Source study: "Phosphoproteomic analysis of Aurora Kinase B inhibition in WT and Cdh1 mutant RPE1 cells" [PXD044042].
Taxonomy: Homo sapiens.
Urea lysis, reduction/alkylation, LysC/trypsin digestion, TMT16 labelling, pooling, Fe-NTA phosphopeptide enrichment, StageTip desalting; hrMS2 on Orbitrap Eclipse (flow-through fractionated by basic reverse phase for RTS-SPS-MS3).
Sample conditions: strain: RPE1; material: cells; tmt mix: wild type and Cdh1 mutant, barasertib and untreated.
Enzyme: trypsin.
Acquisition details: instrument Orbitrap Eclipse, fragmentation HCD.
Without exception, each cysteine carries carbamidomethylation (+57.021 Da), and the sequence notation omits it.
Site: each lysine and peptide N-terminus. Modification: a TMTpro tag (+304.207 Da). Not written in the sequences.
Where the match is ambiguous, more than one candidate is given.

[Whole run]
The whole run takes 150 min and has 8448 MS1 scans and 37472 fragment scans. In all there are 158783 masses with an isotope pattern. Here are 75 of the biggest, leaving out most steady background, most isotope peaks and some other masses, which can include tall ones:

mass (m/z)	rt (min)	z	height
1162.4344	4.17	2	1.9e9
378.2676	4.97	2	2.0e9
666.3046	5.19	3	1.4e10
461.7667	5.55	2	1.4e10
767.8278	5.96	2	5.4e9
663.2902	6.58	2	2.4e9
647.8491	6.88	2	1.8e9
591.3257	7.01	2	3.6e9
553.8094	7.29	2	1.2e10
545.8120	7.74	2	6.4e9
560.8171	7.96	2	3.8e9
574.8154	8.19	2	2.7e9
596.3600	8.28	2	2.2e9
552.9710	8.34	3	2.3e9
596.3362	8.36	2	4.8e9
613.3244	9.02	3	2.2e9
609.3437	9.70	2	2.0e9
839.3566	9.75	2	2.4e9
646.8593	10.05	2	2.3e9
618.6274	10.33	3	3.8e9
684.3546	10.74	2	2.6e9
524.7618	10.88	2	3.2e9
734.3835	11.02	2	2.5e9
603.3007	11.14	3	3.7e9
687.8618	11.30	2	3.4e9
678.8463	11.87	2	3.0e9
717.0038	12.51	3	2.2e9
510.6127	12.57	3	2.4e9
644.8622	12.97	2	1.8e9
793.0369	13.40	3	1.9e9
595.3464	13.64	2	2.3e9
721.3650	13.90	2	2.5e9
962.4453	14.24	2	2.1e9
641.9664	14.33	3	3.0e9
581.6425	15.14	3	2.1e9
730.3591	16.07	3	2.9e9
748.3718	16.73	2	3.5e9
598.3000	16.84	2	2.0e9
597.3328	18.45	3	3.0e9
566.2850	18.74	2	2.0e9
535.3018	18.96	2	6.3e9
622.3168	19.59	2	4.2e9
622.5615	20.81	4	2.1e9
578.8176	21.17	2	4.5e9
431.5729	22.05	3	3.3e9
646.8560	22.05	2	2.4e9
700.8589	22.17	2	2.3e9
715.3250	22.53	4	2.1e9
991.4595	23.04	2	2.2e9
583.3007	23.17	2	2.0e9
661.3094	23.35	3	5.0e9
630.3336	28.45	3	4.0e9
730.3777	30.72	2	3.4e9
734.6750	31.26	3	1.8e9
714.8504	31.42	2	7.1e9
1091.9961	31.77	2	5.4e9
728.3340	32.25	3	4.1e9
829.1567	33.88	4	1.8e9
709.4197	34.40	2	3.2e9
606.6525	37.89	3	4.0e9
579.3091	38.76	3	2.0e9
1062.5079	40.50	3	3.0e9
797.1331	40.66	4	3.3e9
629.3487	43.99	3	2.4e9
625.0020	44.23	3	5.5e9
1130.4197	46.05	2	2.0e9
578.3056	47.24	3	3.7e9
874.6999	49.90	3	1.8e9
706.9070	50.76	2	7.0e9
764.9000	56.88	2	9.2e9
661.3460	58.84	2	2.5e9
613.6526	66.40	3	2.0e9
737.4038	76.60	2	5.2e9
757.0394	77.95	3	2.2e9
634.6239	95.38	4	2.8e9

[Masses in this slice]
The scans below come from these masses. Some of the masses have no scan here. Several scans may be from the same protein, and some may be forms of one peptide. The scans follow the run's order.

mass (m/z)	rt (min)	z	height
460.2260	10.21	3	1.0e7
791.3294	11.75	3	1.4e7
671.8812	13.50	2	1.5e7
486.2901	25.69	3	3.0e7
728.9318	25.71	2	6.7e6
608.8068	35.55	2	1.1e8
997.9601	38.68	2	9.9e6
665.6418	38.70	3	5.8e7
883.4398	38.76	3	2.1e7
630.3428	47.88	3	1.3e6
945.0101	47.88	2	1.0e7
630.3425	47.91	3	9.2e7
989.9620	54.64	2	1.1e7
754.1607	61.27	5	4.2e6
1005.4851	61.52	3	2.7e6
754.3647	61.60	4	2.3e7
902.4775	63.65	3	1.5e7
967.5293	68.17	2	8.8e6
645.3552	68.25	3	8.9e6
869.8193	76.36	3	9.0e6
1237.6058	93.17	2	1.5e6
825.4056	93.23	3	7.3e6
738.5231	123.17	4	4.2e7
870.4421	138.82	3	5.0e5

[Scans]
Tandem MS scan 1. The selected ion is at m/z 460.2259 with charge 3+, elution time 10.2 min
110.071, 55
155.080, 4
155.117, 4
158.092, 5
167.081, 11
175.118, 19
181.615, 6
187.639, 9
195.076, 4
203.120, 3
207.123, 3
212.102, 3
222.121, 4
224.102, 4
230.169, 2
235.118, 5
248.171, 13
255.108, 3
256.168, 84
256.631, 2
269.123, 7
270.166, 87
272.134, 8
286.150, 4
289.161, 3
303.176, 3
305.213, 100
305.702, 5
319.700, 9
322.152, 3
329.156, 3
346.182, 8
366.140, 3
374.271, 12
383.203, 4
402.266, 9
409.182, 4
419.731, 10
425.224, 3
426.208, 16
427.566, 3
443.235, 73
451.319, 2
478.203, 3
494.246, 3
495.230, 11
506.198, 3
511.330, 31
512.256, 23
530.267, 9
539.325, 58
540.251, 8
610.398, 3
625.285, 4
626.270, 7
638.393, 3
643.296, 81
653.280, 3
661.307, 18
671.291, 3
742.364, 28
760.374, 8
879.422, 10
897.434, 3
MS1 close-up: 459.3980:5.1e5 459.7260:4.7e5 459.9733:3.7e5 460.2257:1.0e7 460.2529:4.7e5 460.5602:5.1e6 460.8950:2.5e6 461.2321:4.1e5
Possible sequences: unknown

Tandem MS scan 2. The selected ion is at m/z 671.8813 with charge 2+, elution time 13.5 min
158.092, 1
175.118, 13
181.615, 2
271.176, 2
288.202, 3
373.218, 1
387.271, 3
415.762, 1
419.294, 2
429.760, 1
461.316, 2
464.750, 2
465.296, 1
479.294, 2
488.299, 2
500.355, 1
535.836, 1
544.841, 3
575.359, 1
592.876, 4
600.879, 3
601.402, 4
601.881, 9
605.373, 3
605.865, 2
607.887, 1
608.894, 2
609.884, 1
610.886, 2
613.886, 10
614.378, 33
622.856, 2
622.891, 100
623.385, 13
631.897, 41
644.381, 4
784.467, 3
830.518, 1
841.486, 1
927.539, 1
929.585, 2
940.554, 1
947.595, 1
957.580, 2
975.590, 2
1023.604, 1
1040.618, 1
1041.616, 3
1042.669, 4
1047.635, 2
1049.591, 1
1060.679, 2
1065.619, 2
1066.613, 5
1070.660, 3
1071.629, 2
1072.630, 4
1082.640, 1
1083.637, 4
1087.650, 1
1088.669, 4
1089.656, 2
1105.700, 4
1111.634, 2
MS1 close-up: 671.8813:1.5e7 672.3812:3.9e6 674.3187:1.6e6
Possible sequences:
1. RNS(ph)TIVLR, confident
Ions assigned: 158.092 y1-NH3, 175.118 y1, 271.176 y2-NH3, 288.202 y2, 373.218 b4-H3PO4++, 387.271 y3, 429.760 b5-H3PO4++, 461.316 b1, 479.294 b6-H3PO4++, 500.355 y4, 535.836 b7-H3PO4++, 575.359 b2, 601.402 y5, 622.891 p-H3PO4++, 644.381 b3-H3PO4, 784.467 y7-H3PO4, 957.580 b6-H3PO4, 1070.660 b7-H3PO4

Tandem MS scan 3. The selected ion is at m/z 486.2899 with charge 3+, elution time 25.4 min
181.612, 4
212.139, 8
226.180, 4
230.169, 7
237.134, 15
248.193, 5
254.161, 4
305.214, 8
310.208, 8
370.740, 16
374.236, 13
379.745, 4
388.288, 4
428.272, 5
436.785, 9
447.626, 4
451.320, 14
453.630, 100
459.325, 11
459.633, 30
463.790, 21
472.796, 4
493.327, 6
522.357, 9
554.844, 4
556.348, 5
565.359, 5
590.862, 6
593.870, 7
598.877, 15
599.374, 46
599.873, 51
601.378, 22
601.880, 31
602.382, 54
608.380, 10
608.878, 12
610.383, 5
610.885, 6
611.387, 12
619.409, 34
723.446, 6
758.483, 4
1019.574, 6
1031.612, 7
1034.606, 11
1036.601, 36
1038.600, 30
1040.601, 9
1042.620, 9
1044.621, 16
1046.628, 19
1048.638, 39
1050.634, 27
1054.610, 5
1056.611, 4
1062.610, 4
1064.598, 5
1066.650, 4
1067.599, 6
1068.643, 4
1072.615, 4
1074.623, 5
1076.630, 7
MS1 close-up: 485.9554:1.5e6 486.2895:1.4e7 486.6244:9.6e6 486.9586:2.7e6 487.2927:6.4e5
Possible sequences:
1. S(ph)LPRPAK, confident
Ions assigned: 305.214 cleaved tag, 310.208 y3++, 370.740 b4-H3PO4++, 379.745 y4-NH3++, 428.272 y5-NH3++, 436.785 y5++, 451.320 y1, 453.630 p-H3PO4+++, 493.327 y6++, 522.357 y2, 602.382 y3-NH3, 619.409 y3, 758.483 y4-NH3

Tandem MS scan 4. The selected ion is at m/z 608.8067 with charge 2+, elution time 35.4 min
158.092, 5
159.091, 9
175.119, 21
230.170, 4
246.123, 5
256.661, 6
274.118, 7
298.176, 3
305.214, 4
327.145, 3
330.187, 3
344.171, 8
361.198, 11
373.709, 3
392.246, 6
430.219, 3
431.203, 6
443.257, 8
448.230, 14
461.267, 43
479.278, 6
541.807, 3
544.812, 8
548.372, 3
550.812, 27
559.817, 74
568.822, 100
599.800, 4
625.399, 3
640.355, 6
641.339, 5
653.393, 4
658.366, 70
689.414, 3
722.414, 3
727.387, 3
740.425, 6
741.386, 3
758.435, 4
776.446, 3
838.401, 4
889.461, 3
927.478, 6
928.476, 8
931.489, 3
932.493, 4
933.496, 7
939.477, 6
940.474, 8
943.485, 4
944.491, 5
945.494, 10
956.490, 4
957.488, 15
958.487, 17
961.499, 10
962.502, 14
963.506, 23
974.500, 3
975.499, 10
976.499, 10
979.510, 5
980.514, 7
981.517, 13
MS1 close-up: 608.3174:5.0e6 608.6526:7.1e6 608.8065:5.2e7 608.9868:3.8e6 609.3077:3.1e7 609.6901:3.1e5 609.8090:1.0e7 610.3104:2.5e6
Possible sequences:
1. SS(ph)PLSWR, confident
Ions assigned: 158.092 y1-NH3, 159.091 Imm-W, 175.119 y1, 246.123 int(SW-CO), 274.118 int(SW), 298.176 int(PLS), 305.214 cleaved tag, 344.171 y2-NH3, 361.198 y2, 392.246 b1, 430.219 y3-H2O, 431.203 y3-NH3, 448.230 y3, 461.267 b2-H3PO4, 559.817 p-H3PO4++, 599.800 p-H2O++, 640.355 y5-H2O, 641.339 y5-NH3, 658.366 y5, 727.387 y6-H3PO4, 758.435 b5-H3PO4, 838.401 b5-H2O

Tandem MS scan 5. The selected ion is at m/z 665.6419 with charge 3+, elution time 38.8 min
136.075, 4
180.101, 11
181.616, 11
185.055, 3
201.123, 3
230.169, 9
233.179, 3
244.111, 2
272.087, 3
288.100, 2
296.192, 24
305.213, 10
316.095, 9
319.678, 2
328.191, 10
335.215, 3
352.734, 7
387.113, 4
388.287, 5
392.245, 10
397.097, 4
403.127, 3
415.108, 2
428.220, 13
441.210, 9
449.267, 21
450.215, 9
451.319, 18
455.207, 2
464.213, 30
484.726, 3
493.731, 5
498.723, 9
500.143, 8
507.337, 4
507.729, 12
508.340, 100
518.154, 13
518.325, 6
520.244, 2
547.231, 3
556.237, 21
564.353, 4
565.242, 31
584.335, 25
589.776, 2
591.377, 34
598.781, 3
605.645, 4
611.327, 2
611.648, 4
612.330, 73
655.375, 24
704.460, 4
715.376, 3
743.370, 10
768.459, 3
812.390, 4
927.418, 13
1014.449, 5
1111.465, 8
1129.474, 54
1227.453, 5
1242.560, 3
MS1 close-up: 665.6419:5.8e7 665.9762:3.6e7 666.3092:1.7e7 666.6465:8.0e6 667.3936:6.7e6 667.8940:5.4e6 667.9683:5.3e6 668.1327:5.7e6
Possible sequences:
1. SGYMS(ph)DSDLM(ox)GK, confident
Ions assigned: 136.075 Imm-Y, 296.192 y3-CH4SO++, 305.213 cleaved tag, 319.678 y3-NH3++, 328.191 y3++, 392.245 b1, 449.267 b2, 451.319 y1, 508.340 y2, 584.335 a3, 591.377 y3-CH4SO, 612.330 b3, 655.375 y3, 704.460 y4-CH4SO, 715.376 a4, 743.370 b4, 768.459 y4, 812.390 b5-H3PO4, 927.418 b6-H3PO4, 1014.449 b7-H3PO4, 1129.474 b8-H3PO4, 1227.453 b8, 1242.560 b9-H3PO4

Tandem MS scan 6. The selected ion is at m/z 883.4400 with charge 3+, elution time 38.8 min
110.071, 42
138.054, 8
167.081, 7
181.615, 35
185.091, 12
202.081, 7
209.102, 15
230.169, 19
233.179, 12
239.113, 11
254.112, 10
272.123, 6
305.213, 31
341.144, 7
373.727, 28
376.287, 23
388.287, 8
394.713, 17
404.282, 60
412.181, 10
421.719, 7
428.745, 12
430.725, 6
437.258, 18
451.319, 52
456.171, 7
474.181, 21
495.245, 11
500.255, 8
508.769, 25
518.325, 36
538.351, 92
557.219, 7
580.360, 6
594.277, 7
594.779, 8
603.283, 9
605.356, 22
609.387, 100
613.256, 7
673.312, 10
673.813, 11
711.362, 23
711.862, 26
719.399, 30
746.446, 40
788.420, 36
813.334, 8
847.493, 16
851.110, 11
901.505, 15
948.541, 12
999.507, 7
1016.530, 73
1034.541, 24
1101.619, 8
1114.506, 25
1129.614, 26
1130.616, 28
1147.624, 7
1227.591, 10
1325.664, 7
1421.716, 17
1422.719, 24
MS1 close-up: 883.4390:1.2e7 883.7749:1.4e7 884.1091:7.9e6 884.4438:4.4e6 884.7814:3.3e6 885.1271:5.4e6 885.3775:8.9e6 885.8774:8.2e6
Possible sequences:
1. VNSNS(ph)LDLPSSSDTTHASK, confident
Ions assigned: 110.071 Imm-H, 167.081 int(PS-H2O), 185.091 int(PS), 202.081 int(NS), 209.102 int(HA), 239.113 int(TH), 254.112 int(PSS-H2O), 272.123 int(PSS), 305.213 cleaved tag, 373.727 y4++, 376.287 a1, 404.282 b1, 451.319 y1, 474.181 int(PSSSD), 518.325 b2, 538.351 y2, 605.356 b3, 609.387 y3, 711.362 y11++, 711.862 y11++ M+1, 719.399 b4, 746.446 y4, 788.420 b5-H3PO4, 847.493 y5, 901.505 b6-H3PO4, 948.541 y6, 1016.530 b7-H3PO4, 1114.506 b7, 1129.614 b8-H3PO4, 1130.616 b8-H3PO4 M+1, 1227.591 b8, 1421.716 y11, 1422.719 y11 M+1

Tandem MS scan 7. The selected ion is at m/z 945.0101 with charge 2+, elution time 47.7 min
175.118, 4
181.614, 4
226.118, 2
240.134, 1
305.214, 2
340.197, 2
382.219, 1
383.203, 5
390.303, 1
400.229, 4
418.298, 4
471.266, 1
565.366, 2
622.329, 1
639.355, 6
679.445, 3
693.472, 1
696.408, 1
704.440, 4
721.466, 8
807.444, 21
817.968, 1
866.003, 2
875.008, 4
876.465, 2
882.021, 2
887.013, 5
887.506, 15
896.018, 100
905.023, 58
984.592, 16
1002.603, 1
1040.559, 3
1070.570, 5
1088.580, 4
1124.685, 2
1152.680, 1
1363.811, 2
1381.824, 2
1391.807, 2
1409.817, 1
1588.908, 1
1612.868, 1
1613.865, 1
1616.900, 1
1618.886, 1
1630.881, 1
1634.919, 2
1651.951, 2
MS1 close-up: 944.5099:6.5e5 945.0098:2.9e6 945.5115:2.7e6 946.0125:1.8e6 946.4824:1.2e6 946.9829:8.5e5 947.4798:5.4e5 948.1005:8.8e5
Possible sequences:
1. LFRPPS(ph)PAPAAPGAR, confident
Ions assigned: 175.118 y1, 226.118 int(APG), 240.134 int(APA), 305.214 cleaved tag, 382.219 y4-H2O, 383.203 y4-NH3, 390.303 a1, 400.229 y4, 418.298 b1, 471.266 y5, 565.366 b2, 622.329 y7-NH3, 639.355 y7, 693.472 a3, 696.408 b11-H3PO4++, 704.440 b3-NH3, 721.466 b3, 807.444 y9, 876.465 y10-H3PO4, 896.018 p-H3PO4++, 984.592 b6-H3PO4, 1070.570 y12-H3PO4, 1152.680 b8-H3PO4, 1391.807 b11-H3PO4

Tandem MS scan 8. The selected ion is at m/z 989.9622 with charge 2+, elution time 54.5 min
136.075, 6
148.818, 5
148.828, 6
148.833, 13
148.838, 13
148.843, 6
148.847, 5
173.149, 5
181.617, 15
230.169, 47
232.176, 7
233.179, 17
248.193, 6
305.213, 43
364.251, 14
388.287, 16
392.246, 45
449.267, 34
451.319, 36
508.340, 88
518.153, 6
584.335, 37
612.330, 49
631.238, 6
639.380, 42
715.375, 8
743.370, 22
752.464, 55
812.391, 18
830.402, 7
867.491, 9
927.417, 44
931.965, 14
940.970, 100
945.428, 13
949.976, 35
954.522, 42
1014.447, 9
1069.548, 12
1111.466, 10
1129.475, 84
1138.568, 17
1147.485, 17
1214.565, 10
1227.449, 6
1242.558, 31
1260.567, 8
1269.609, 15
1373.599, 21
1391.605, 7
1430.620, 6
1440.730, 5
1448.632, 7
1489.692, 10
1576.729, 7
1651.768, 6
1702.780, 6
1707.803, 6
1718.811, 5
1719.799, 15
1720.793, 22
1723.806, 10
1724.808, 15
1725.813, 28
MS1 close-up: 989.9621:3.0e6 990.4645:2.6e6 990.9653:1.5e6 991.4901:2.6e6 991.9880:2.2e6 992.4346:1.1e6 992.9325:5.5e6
Compared with scan 5, this peptide measures about 15.99 Da lighter. Recurring here: that scan's b1, b2, b3, b4, b8, y1 and y2. Moved by the same mass: that scan's y3 to 639.380, y4 to 752.464.
Possible sequences:
1. SGYMS(ph)DSDLMGK, likely
2. SGYMSDS(ph)DLMGK, unlikely
The site of the modification is ambiguous.
Ions assigned (first sequence): 136.075 Imm-Y, 305.213 cleaved tag, 364.251 a1, 392.246 b1, 449.267 b2, 451.319 y1, 508.340 y2, 584.335 a3, 612.330 b3, 639.380 y3, 715.375 a4, 743.370 b4, 752.464 y4, 812.391 b5-H3PO4, 867.491 y5, 927.417 b6-H3PO4, 940.970 p-H3PO4++, 954.522 y6, 1014.447 b7-H3PO4, 1069.548 y7, 1129.475 b8-H3PO4, 1138.568 y8-H3PO4, 1227.449 b8, 1242.558 b9-H3PO4, 1269.609 y9-H3PO4, 1373.599 b10-H3PO4, 1430.620 b11-H3PO4, 1489.692 y11-H3PO4

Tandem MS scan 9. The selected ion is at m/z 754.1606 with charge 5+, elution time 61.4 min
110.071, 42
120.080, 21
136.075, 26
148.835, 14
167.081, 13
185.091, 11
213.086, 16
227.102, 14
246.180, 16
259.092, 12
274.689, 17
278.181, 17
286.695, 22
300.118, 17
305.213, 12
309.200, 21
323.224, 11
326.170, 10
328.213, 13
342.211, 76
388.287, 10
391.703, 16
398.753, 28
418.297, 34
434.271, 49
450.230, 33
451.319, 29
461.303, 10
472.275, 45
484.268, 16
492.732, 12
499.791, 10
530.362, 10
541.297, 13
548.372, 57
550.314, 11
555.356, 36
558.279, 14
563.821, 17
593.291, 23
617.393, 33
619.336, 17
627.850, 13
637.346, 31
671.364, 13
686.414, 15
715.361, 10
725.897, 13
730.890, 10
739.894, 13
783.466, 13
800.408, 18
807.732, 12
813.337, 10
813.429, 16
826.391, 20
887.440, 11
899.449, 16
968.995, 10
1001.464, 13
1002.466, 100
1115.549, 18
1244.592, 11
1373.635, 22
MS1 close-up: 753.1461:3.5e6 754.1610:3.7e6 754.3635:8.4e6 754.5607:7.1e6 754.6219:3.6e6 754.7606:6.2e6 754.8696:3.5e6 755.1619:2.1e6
Possible sequences:
1. SASSYSDIEEIATPDSSAPSS(ph)PKLQHGSTE, unlikely
2. SASSYSDIEEIATPDSSAPSSPKLQHGS(ph)TE, unlikely
3. SASSYSDIEEIAT(ph)PDSSAPSSPKLQHGSTE, unlikely
4. SASSYSDIEEIATPDSSAPSSPKLQHGST(ph)E, unlikely
The site of the modification is ambiguous.
Ions assigned (first sequence): 110.071 Imm-H, 136.075 Imm-Y, 300.118 int(PDS), 305.213 cleaved tag, 550.314 b3, 619.336 b4-H2O, 637.346 b4, 800.408 b5, 887.440 b6, 1002.466 b7, 1115.549 b8, 1244.592 b9, 1373.635 b10

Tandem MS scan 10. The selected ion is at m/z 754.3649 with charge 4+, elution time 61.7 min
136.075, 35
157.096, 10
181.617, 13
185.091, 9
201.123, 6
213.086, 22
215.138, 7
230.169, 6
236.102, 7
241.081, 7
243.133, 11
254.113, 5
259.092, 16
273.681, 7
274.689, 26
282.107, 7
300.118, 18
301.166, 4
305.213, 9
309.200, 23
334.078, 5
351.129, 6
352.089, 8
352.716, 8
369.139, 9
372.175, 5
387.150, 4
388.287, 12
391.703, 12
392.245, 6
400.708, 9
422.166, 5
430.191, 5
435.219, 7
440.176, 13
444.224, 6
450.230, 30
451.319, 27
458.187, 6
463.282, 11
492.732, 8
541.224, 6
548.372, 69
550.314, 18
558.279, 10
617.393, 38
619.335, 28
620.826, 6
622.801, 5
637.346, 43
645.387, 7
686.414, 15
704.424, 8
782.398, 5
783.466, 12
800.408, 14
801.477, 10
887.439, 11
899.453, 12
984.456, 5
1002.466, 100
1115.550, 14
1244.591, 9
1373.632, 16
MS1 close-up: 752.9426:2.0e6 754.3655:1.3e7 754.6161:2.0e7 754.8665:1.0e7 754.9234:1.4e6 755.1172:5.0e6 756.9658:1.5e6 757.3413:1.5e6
Possible sequences:
1. SASSYSDIEEIATPDSSAPSS(ph)PK, confident
Ions assigned: 136.075 Imm-Y, 157.096 int(PS-CO), 185.091 int(PS), 213.086 int(PD), 215.138 int(IE-CO), 241.081 int(EE-H2O), 243.133 int(IE), 259.092 int(EE), 274.689 y2++, 282.107 int(PDS-H2O), 300.118 int(PDS), 305.213 cleaved tag, 309.200 y3-H3PO4++, 334.078 int(PSS(ph)-H2O), 352.089 int(PSS(ph)), 352.716 y4-H3PO4++, 372.175 int(IEE), 387.150 int(PDSS), 392.245 b1, 450.230 y5++, 451.319 y1, 458.187 int(PDSSA), 463.282 b2, 548.372 y2, 550.314 b3, 617.393 y3-H3PO4, 619.335 b4-H2O, 637.346 b4, 704.424 y4-H3PO4, 782.398 b5-H2O, 800.408 b5, 801.477 y5-H3PO4, 887.439 b6, 899.453 y5, 984.456 b7-H2O, 1002.466 b7, 1115.550 b8, 1244.591 b9, 1373.632 b10

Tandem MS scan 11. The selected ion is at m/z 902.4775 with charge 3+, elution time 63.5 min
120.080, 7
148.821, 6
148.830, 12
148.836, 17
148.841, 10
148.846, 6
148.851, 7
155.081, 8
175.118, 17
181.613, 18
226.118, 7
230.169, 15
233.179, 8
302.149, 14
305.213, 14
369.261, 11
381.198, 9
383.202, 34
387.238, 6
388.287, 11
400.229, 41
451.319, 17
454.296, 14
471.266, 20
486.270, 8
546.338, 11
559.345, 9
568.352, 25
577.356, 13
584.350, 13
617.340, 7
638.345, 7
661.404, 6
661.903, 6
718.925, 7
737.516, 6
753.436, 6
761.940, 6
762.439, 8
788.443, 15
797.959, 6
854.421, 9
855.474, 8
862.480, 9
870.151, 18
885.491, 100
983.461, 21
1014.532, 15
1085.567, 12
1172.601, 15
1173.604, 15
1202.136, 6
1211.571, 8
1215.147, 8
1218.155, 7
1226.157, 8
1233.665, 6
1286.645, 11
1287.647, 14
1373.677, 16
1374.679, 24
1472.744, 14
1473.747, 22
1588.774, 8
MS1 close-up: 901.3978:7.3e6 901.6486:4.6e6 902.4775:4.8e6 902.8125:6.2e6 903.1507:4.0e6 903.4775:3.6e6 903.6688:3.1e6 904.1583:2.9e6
Possible sequences:
1. KTS(ph)LDVSNSAEPGFLAPGAR, probable
2. KT(ph)SLDVSNSAEPGFLAPGAR, unlikely
The site of the modification is ambiguous.
Ions assigned (first sequence): 120.080 Imm-F, 155.081 int(PG), 175.118 y1, 226.118 int(APG), 302.149 int(PGF), 305.213 cleaved tag, 369.261 b1++, 383.202 y4-NH3, 400.229 y4, 454.296 b3-H3PO4++, 471.266 y5, 486.270 int(PGFLA), 568.352 b5-H3PO4++, 584.350 y6, 617.340 b5++, 661.404 b7-H3PO4++, 661.903 b7-H3PO4++ M+1, 737.516 b1, 761.940 b9-H3PO4++, 762.439 b9-H3PO4++ M+1, 788.443 y8, 885.491 y9, 1014.532 y10, 1085.567 y11, 1172.601 y12, 1173.604 y12 M+1, 1233.665 b5, 1286.645 y13, 1287.647 y13 M+1, 1373.677 y14, 1374.679 y14 M+1, 1472.744 y15, 1473.747 y15 M+1

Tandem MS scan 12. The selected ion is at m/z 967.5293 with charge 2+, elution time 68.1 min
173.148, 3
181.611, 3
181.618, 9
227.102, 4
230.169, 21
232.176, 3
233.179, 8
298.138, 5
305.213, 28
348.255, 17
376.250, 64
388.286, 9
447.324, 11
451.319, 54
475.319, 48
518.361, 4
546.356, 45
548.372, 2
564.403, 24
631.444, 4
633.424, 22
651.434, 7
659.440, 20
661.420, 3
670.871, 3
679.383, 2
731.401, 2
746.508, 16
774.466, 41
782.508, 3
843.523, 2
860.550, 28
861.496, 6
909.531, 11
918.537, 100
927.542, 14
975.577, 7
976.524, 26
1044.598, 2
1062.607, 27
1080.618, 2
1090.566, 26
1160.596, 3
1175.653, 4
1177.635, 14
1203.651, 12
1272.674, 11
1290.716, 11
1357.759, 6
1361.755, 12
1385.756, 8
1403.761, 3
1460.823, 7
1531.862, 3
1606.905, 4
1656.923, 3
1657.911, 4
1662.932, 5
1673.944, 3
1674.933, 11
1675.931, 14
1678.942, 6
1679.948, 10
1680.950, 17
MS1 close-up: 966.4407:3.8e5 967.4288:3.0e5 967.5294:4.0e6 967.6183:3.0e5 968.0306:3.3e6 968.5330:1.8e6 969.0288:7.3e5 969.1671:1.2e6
Possible sequences:
1. AVALDSDNIS(ph)LK, confident
Ions assigned: 305.213 cleaved tag, 348.255 a1, 376.250 b1, 447.324 a2, 451.319 y1, 475.319 b2, 518.361 a3, 546.356 b3, 564.403 y2, 631.444 a4, 633.424 y3-H3PO4, 659.440 b4, 731.401 y3, 746.508 y4-H3PO4, 774.466 b5, 860.550 y5-H3PO4, 861.496 b6, 918.537 p-H3PO4++, 975.577 y6-H3PO4, 976.524 b7, 1062.607 y7-H3PO4, 1090.566 b8, 1160.596 y7, 1175.653 a9, 1177.635 y8-H3PO4, 1203.651 b9, 1272.674 b10-H3PO4, 1290.716 y9-H3PO4, 1361.755 y10-H3PO4, 1385.756 b11-H3PO4, 1460.823 y11-H3PO4

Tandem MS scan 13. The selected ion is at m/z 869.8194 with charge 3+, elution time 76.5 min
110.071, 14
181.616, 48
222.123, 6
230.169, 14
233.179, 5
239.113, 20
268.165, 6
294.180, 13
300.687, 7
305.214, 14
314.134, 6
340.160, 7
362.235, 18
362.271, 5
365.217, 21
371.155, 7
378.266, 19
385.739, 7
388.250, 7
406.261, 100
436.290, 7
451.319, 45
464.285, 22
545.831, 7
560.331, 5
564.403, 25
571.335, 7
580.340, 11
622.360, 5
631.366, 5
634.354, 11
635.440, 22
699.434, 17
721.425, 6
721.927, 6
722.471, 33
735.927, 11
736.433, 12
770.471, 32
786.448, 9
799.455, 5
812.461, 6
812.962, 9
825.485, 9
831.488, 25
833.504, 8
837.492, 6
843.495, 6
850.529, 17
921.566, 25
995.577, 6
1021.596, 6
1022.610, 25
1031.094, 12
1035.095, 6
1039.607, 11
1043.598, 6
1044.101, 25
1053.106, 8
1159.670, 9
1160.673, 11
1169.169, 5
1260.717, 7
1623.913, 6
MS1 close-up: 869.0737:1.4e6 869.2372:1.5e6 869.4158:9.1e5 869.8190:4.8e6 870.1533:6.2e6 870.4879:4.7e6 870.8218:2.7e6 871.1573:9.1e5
Possible sequences:
1. TPPVAVTS(ph)PITHTAQSALK, likely
2. TPPVAVT(ph)SPITHTAQSALK, unlikely
The site of the modification is ambiguous.
Ions assigned (first sequence): 110.071 Imm-H, 239.113 int(TH), 268.165 int(PVA), 294.180 int(PPV), 305.214 cleaved tag, 340.160 int(THT), 365.217 int(PPVA), 378.266 a1, 406.261 b1, 451.319 y1, 464.285 int(PPVAV), 564.403 y2, 571.335 y8-H2O++, 580.340 y8++, 635.440 y3, 699.434 b4, 722.471 y4, 735.927 y11++, 736.433 y11++ M+1, 770.471 b5, 833.504 y5-NH3, 850.529 y5, 921.566 y6, 1022.610 y7, 1039.607 b8-H3PO4, 1159.670 y8, 1160.673 y8 M+1, 1260.717 y9

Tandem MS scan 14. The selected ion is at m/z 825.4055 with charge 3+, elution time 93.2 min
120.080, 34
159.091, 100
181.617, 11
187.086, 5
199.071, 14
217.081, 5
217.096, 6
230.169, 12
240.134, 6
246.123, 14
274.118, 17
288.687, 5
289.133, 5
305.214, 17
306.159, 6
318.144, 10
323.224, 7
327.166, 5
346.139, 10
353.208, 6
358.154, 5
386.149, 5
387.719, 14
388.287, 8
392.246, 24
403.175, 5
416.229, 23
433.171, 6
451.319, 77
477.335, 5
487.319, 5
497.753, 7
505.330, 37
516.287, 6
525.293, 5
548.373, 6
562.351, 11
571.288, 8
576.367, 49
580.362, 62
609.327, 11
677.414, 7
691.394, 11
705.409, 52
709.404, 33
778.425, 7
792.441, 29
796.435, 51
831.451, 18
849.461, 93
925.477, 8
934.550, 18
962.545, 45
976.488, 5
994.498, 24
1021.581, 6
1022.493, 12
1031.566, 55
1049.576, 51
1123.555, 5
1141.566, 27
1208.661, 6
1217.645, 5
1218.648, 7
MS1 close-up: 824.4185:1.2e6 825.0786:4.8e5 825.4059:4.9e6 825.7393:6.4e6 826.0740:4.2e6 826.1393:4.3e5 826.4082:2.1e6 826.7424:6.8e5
Possible sequences:
1. SLAESGLSWFS(ph)ESEEK, confident
Ions assigned: 120.080 Imm-F, 159.091 Imm-W, 199.071 int(ES-H2O), 217.081 int(ES), 246.123 int(SW-CO), 274.118 int(SW), 305.214 cleaved tag, 392.246 b1, 451.319 y1, 477.335 a2, 487.319 b2-H2O, 497.753 y6-H3PO4++, 505.330 b2, 548.373 a3, 562.351 y2-H2O, 571.288 y7-H3PO4++, 576.367 b3, 580.362 y2, 677.414 a4, 691.394 y3-H2O, 705.409 b4, 709.404 y3, 778.425 y4-H2O, 792.441 b5, 796.435 y4, 831.451 b6-H2O, 849.461 b6, 925.477 y5, 934.550 a7, 962.545 b7, 994.498 y6-H3PO4, 1021.581 a8, 1031.566 b8-H2O, 1049.576 b8, 1141.566 y7-H3PO4, 1217.645 b9-H2O, 1218.648 b9-H2O M+1

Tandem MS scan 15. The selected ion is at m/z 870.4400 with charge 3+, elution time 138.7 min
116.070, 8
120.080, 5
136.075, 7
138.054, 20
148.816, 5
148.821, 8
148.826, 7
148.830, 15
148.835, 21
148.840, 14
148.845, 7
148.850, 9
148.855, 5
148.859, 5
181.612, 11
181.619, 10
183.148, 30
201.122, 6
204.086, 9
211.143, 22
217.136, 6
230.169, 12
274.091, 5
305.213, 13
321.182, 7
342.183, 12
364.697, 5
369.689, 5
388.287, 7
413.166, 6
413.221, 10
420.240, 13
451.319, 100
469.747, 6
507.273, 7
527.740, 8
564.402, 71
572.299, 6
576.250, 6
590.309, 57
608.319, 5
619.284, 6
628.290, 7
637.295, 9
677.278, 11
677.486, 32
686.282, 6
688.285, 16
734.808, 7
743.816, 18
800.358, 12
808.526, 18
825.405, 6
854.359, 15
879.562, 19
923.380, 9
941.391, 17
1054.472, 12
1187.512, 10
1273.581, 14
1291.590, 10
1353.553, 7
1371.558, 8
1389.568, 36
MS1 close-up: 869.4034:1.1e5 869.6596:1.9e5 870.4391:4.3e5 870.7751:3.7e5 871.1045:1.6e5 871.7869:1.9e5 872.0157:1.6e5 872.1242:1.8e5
Possible sequences:
1. DST(ph)PSSLDSDPLMAMLLK, probable
Ions assigned: 183.148 int(PL-CO), 201.122 int(SL), 211.143 int(PL), 305.213 cleaved tag, 342.183 int(PLM), 413.221 int(PLMA), 420.240 b1, 451.319 y1, 507.273 b2, 564.402 y2, 590.309 b3-H3PO4, 677.486 y3, 688.285 b3, 808.526 y4, 854.359 b5-H2O, 879.562 y5, 941.391 b6-H2O, 1054.472 b7-H2O, 1187.512 b8, 1291.590 b10-H3PO4, 1371.558 b10-H2O, 1389.568 b10

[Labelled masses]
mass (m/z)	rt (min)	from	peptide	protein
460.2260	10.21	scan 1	unknown	-
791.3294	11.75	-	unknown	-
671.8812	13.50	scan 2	RNS(ph)TIVLR	NAV1
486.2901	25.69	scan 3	S(ph)LPRPAK	NAV1
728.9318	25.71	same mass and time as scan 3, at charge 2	S(ph)LPRPAK	NAV1
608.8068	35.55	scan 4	SS(ph)PLSWR	NAV1
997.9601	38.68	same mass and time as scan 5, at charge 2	SGYMS(ph)DSDLM(ox)GK	NAV1
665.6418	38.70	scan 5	SGYMS(ph)DSDLM(ox)GK	NAV1
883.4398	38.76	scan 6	VNSNS(ph)LDLPSSSDTTHASK	NAV1
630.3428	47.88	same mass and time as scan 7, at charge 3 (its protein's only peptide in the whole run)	LFRPPS(ph)PAPAAPGAR	YRDC (rests on one peptide)
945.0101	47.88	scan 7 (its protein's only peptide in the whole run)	LFRPPS(ph)PAPAAPGAR	YRDC (rests on one peptide)
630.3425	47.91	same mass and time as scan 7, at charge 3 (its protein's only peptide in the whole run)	LFRPPS(ph)PAPAAPGAR	YRDC (rests on one peptide)
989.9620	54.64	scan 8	SGYMS(ph)DSDLMGK (site uncertain)	NAV1
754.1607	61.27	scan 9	SASSYSDIEEIATPDSSAPSS(ph)PKLQHGSTE (only a guess)	NAV1, if the peptide is right
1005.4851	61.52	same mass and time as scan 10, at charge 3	SASSYSDIEEIATPDSSAPSS(ph)PK	NAV1
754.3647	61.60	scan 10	SASSYSDIEEIATPDSSAPSS(ph)PK	NAV1
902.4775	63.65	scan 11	KTS(ph)LDVSNSAEPGFLAPGAR (site uncertain)	NAV1
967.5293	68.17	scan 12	AVALDSDNIS(ph)LK	NAV1
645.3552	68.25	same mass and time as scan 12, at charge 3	AVALDSDNIS(ph)LK	NAV1
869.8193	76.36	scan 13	TPPVAVTS(ph)PITHTAQSALK (site uncertain)	NAV1
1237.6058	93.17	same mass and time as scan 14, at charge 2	SLAESGLSWFS(ph)ESEEK	NAV1
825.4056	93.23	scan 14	SLAESGLSWFS(ph)ESEEK	NAV1
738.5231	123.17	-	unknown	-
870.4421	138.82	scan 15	DST(ph)PSSLDSDPLMAMLLK	NAV1

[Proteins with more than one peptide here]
- Scans 2, 3, 4, 5, 6, 8, 10, 11, 12, 13, 14 and 15: 11 peptides of Neuron navigator 1 (NAV1, Q8NEY1). These scans cover residues 311-317, 387-398, 450-457, 464-479, 534-552, 646-665, 672-678, 745-756, 804-822, 1233-1255 and 1835-1852 of its 1877 residues. Scan 9 may belong here too.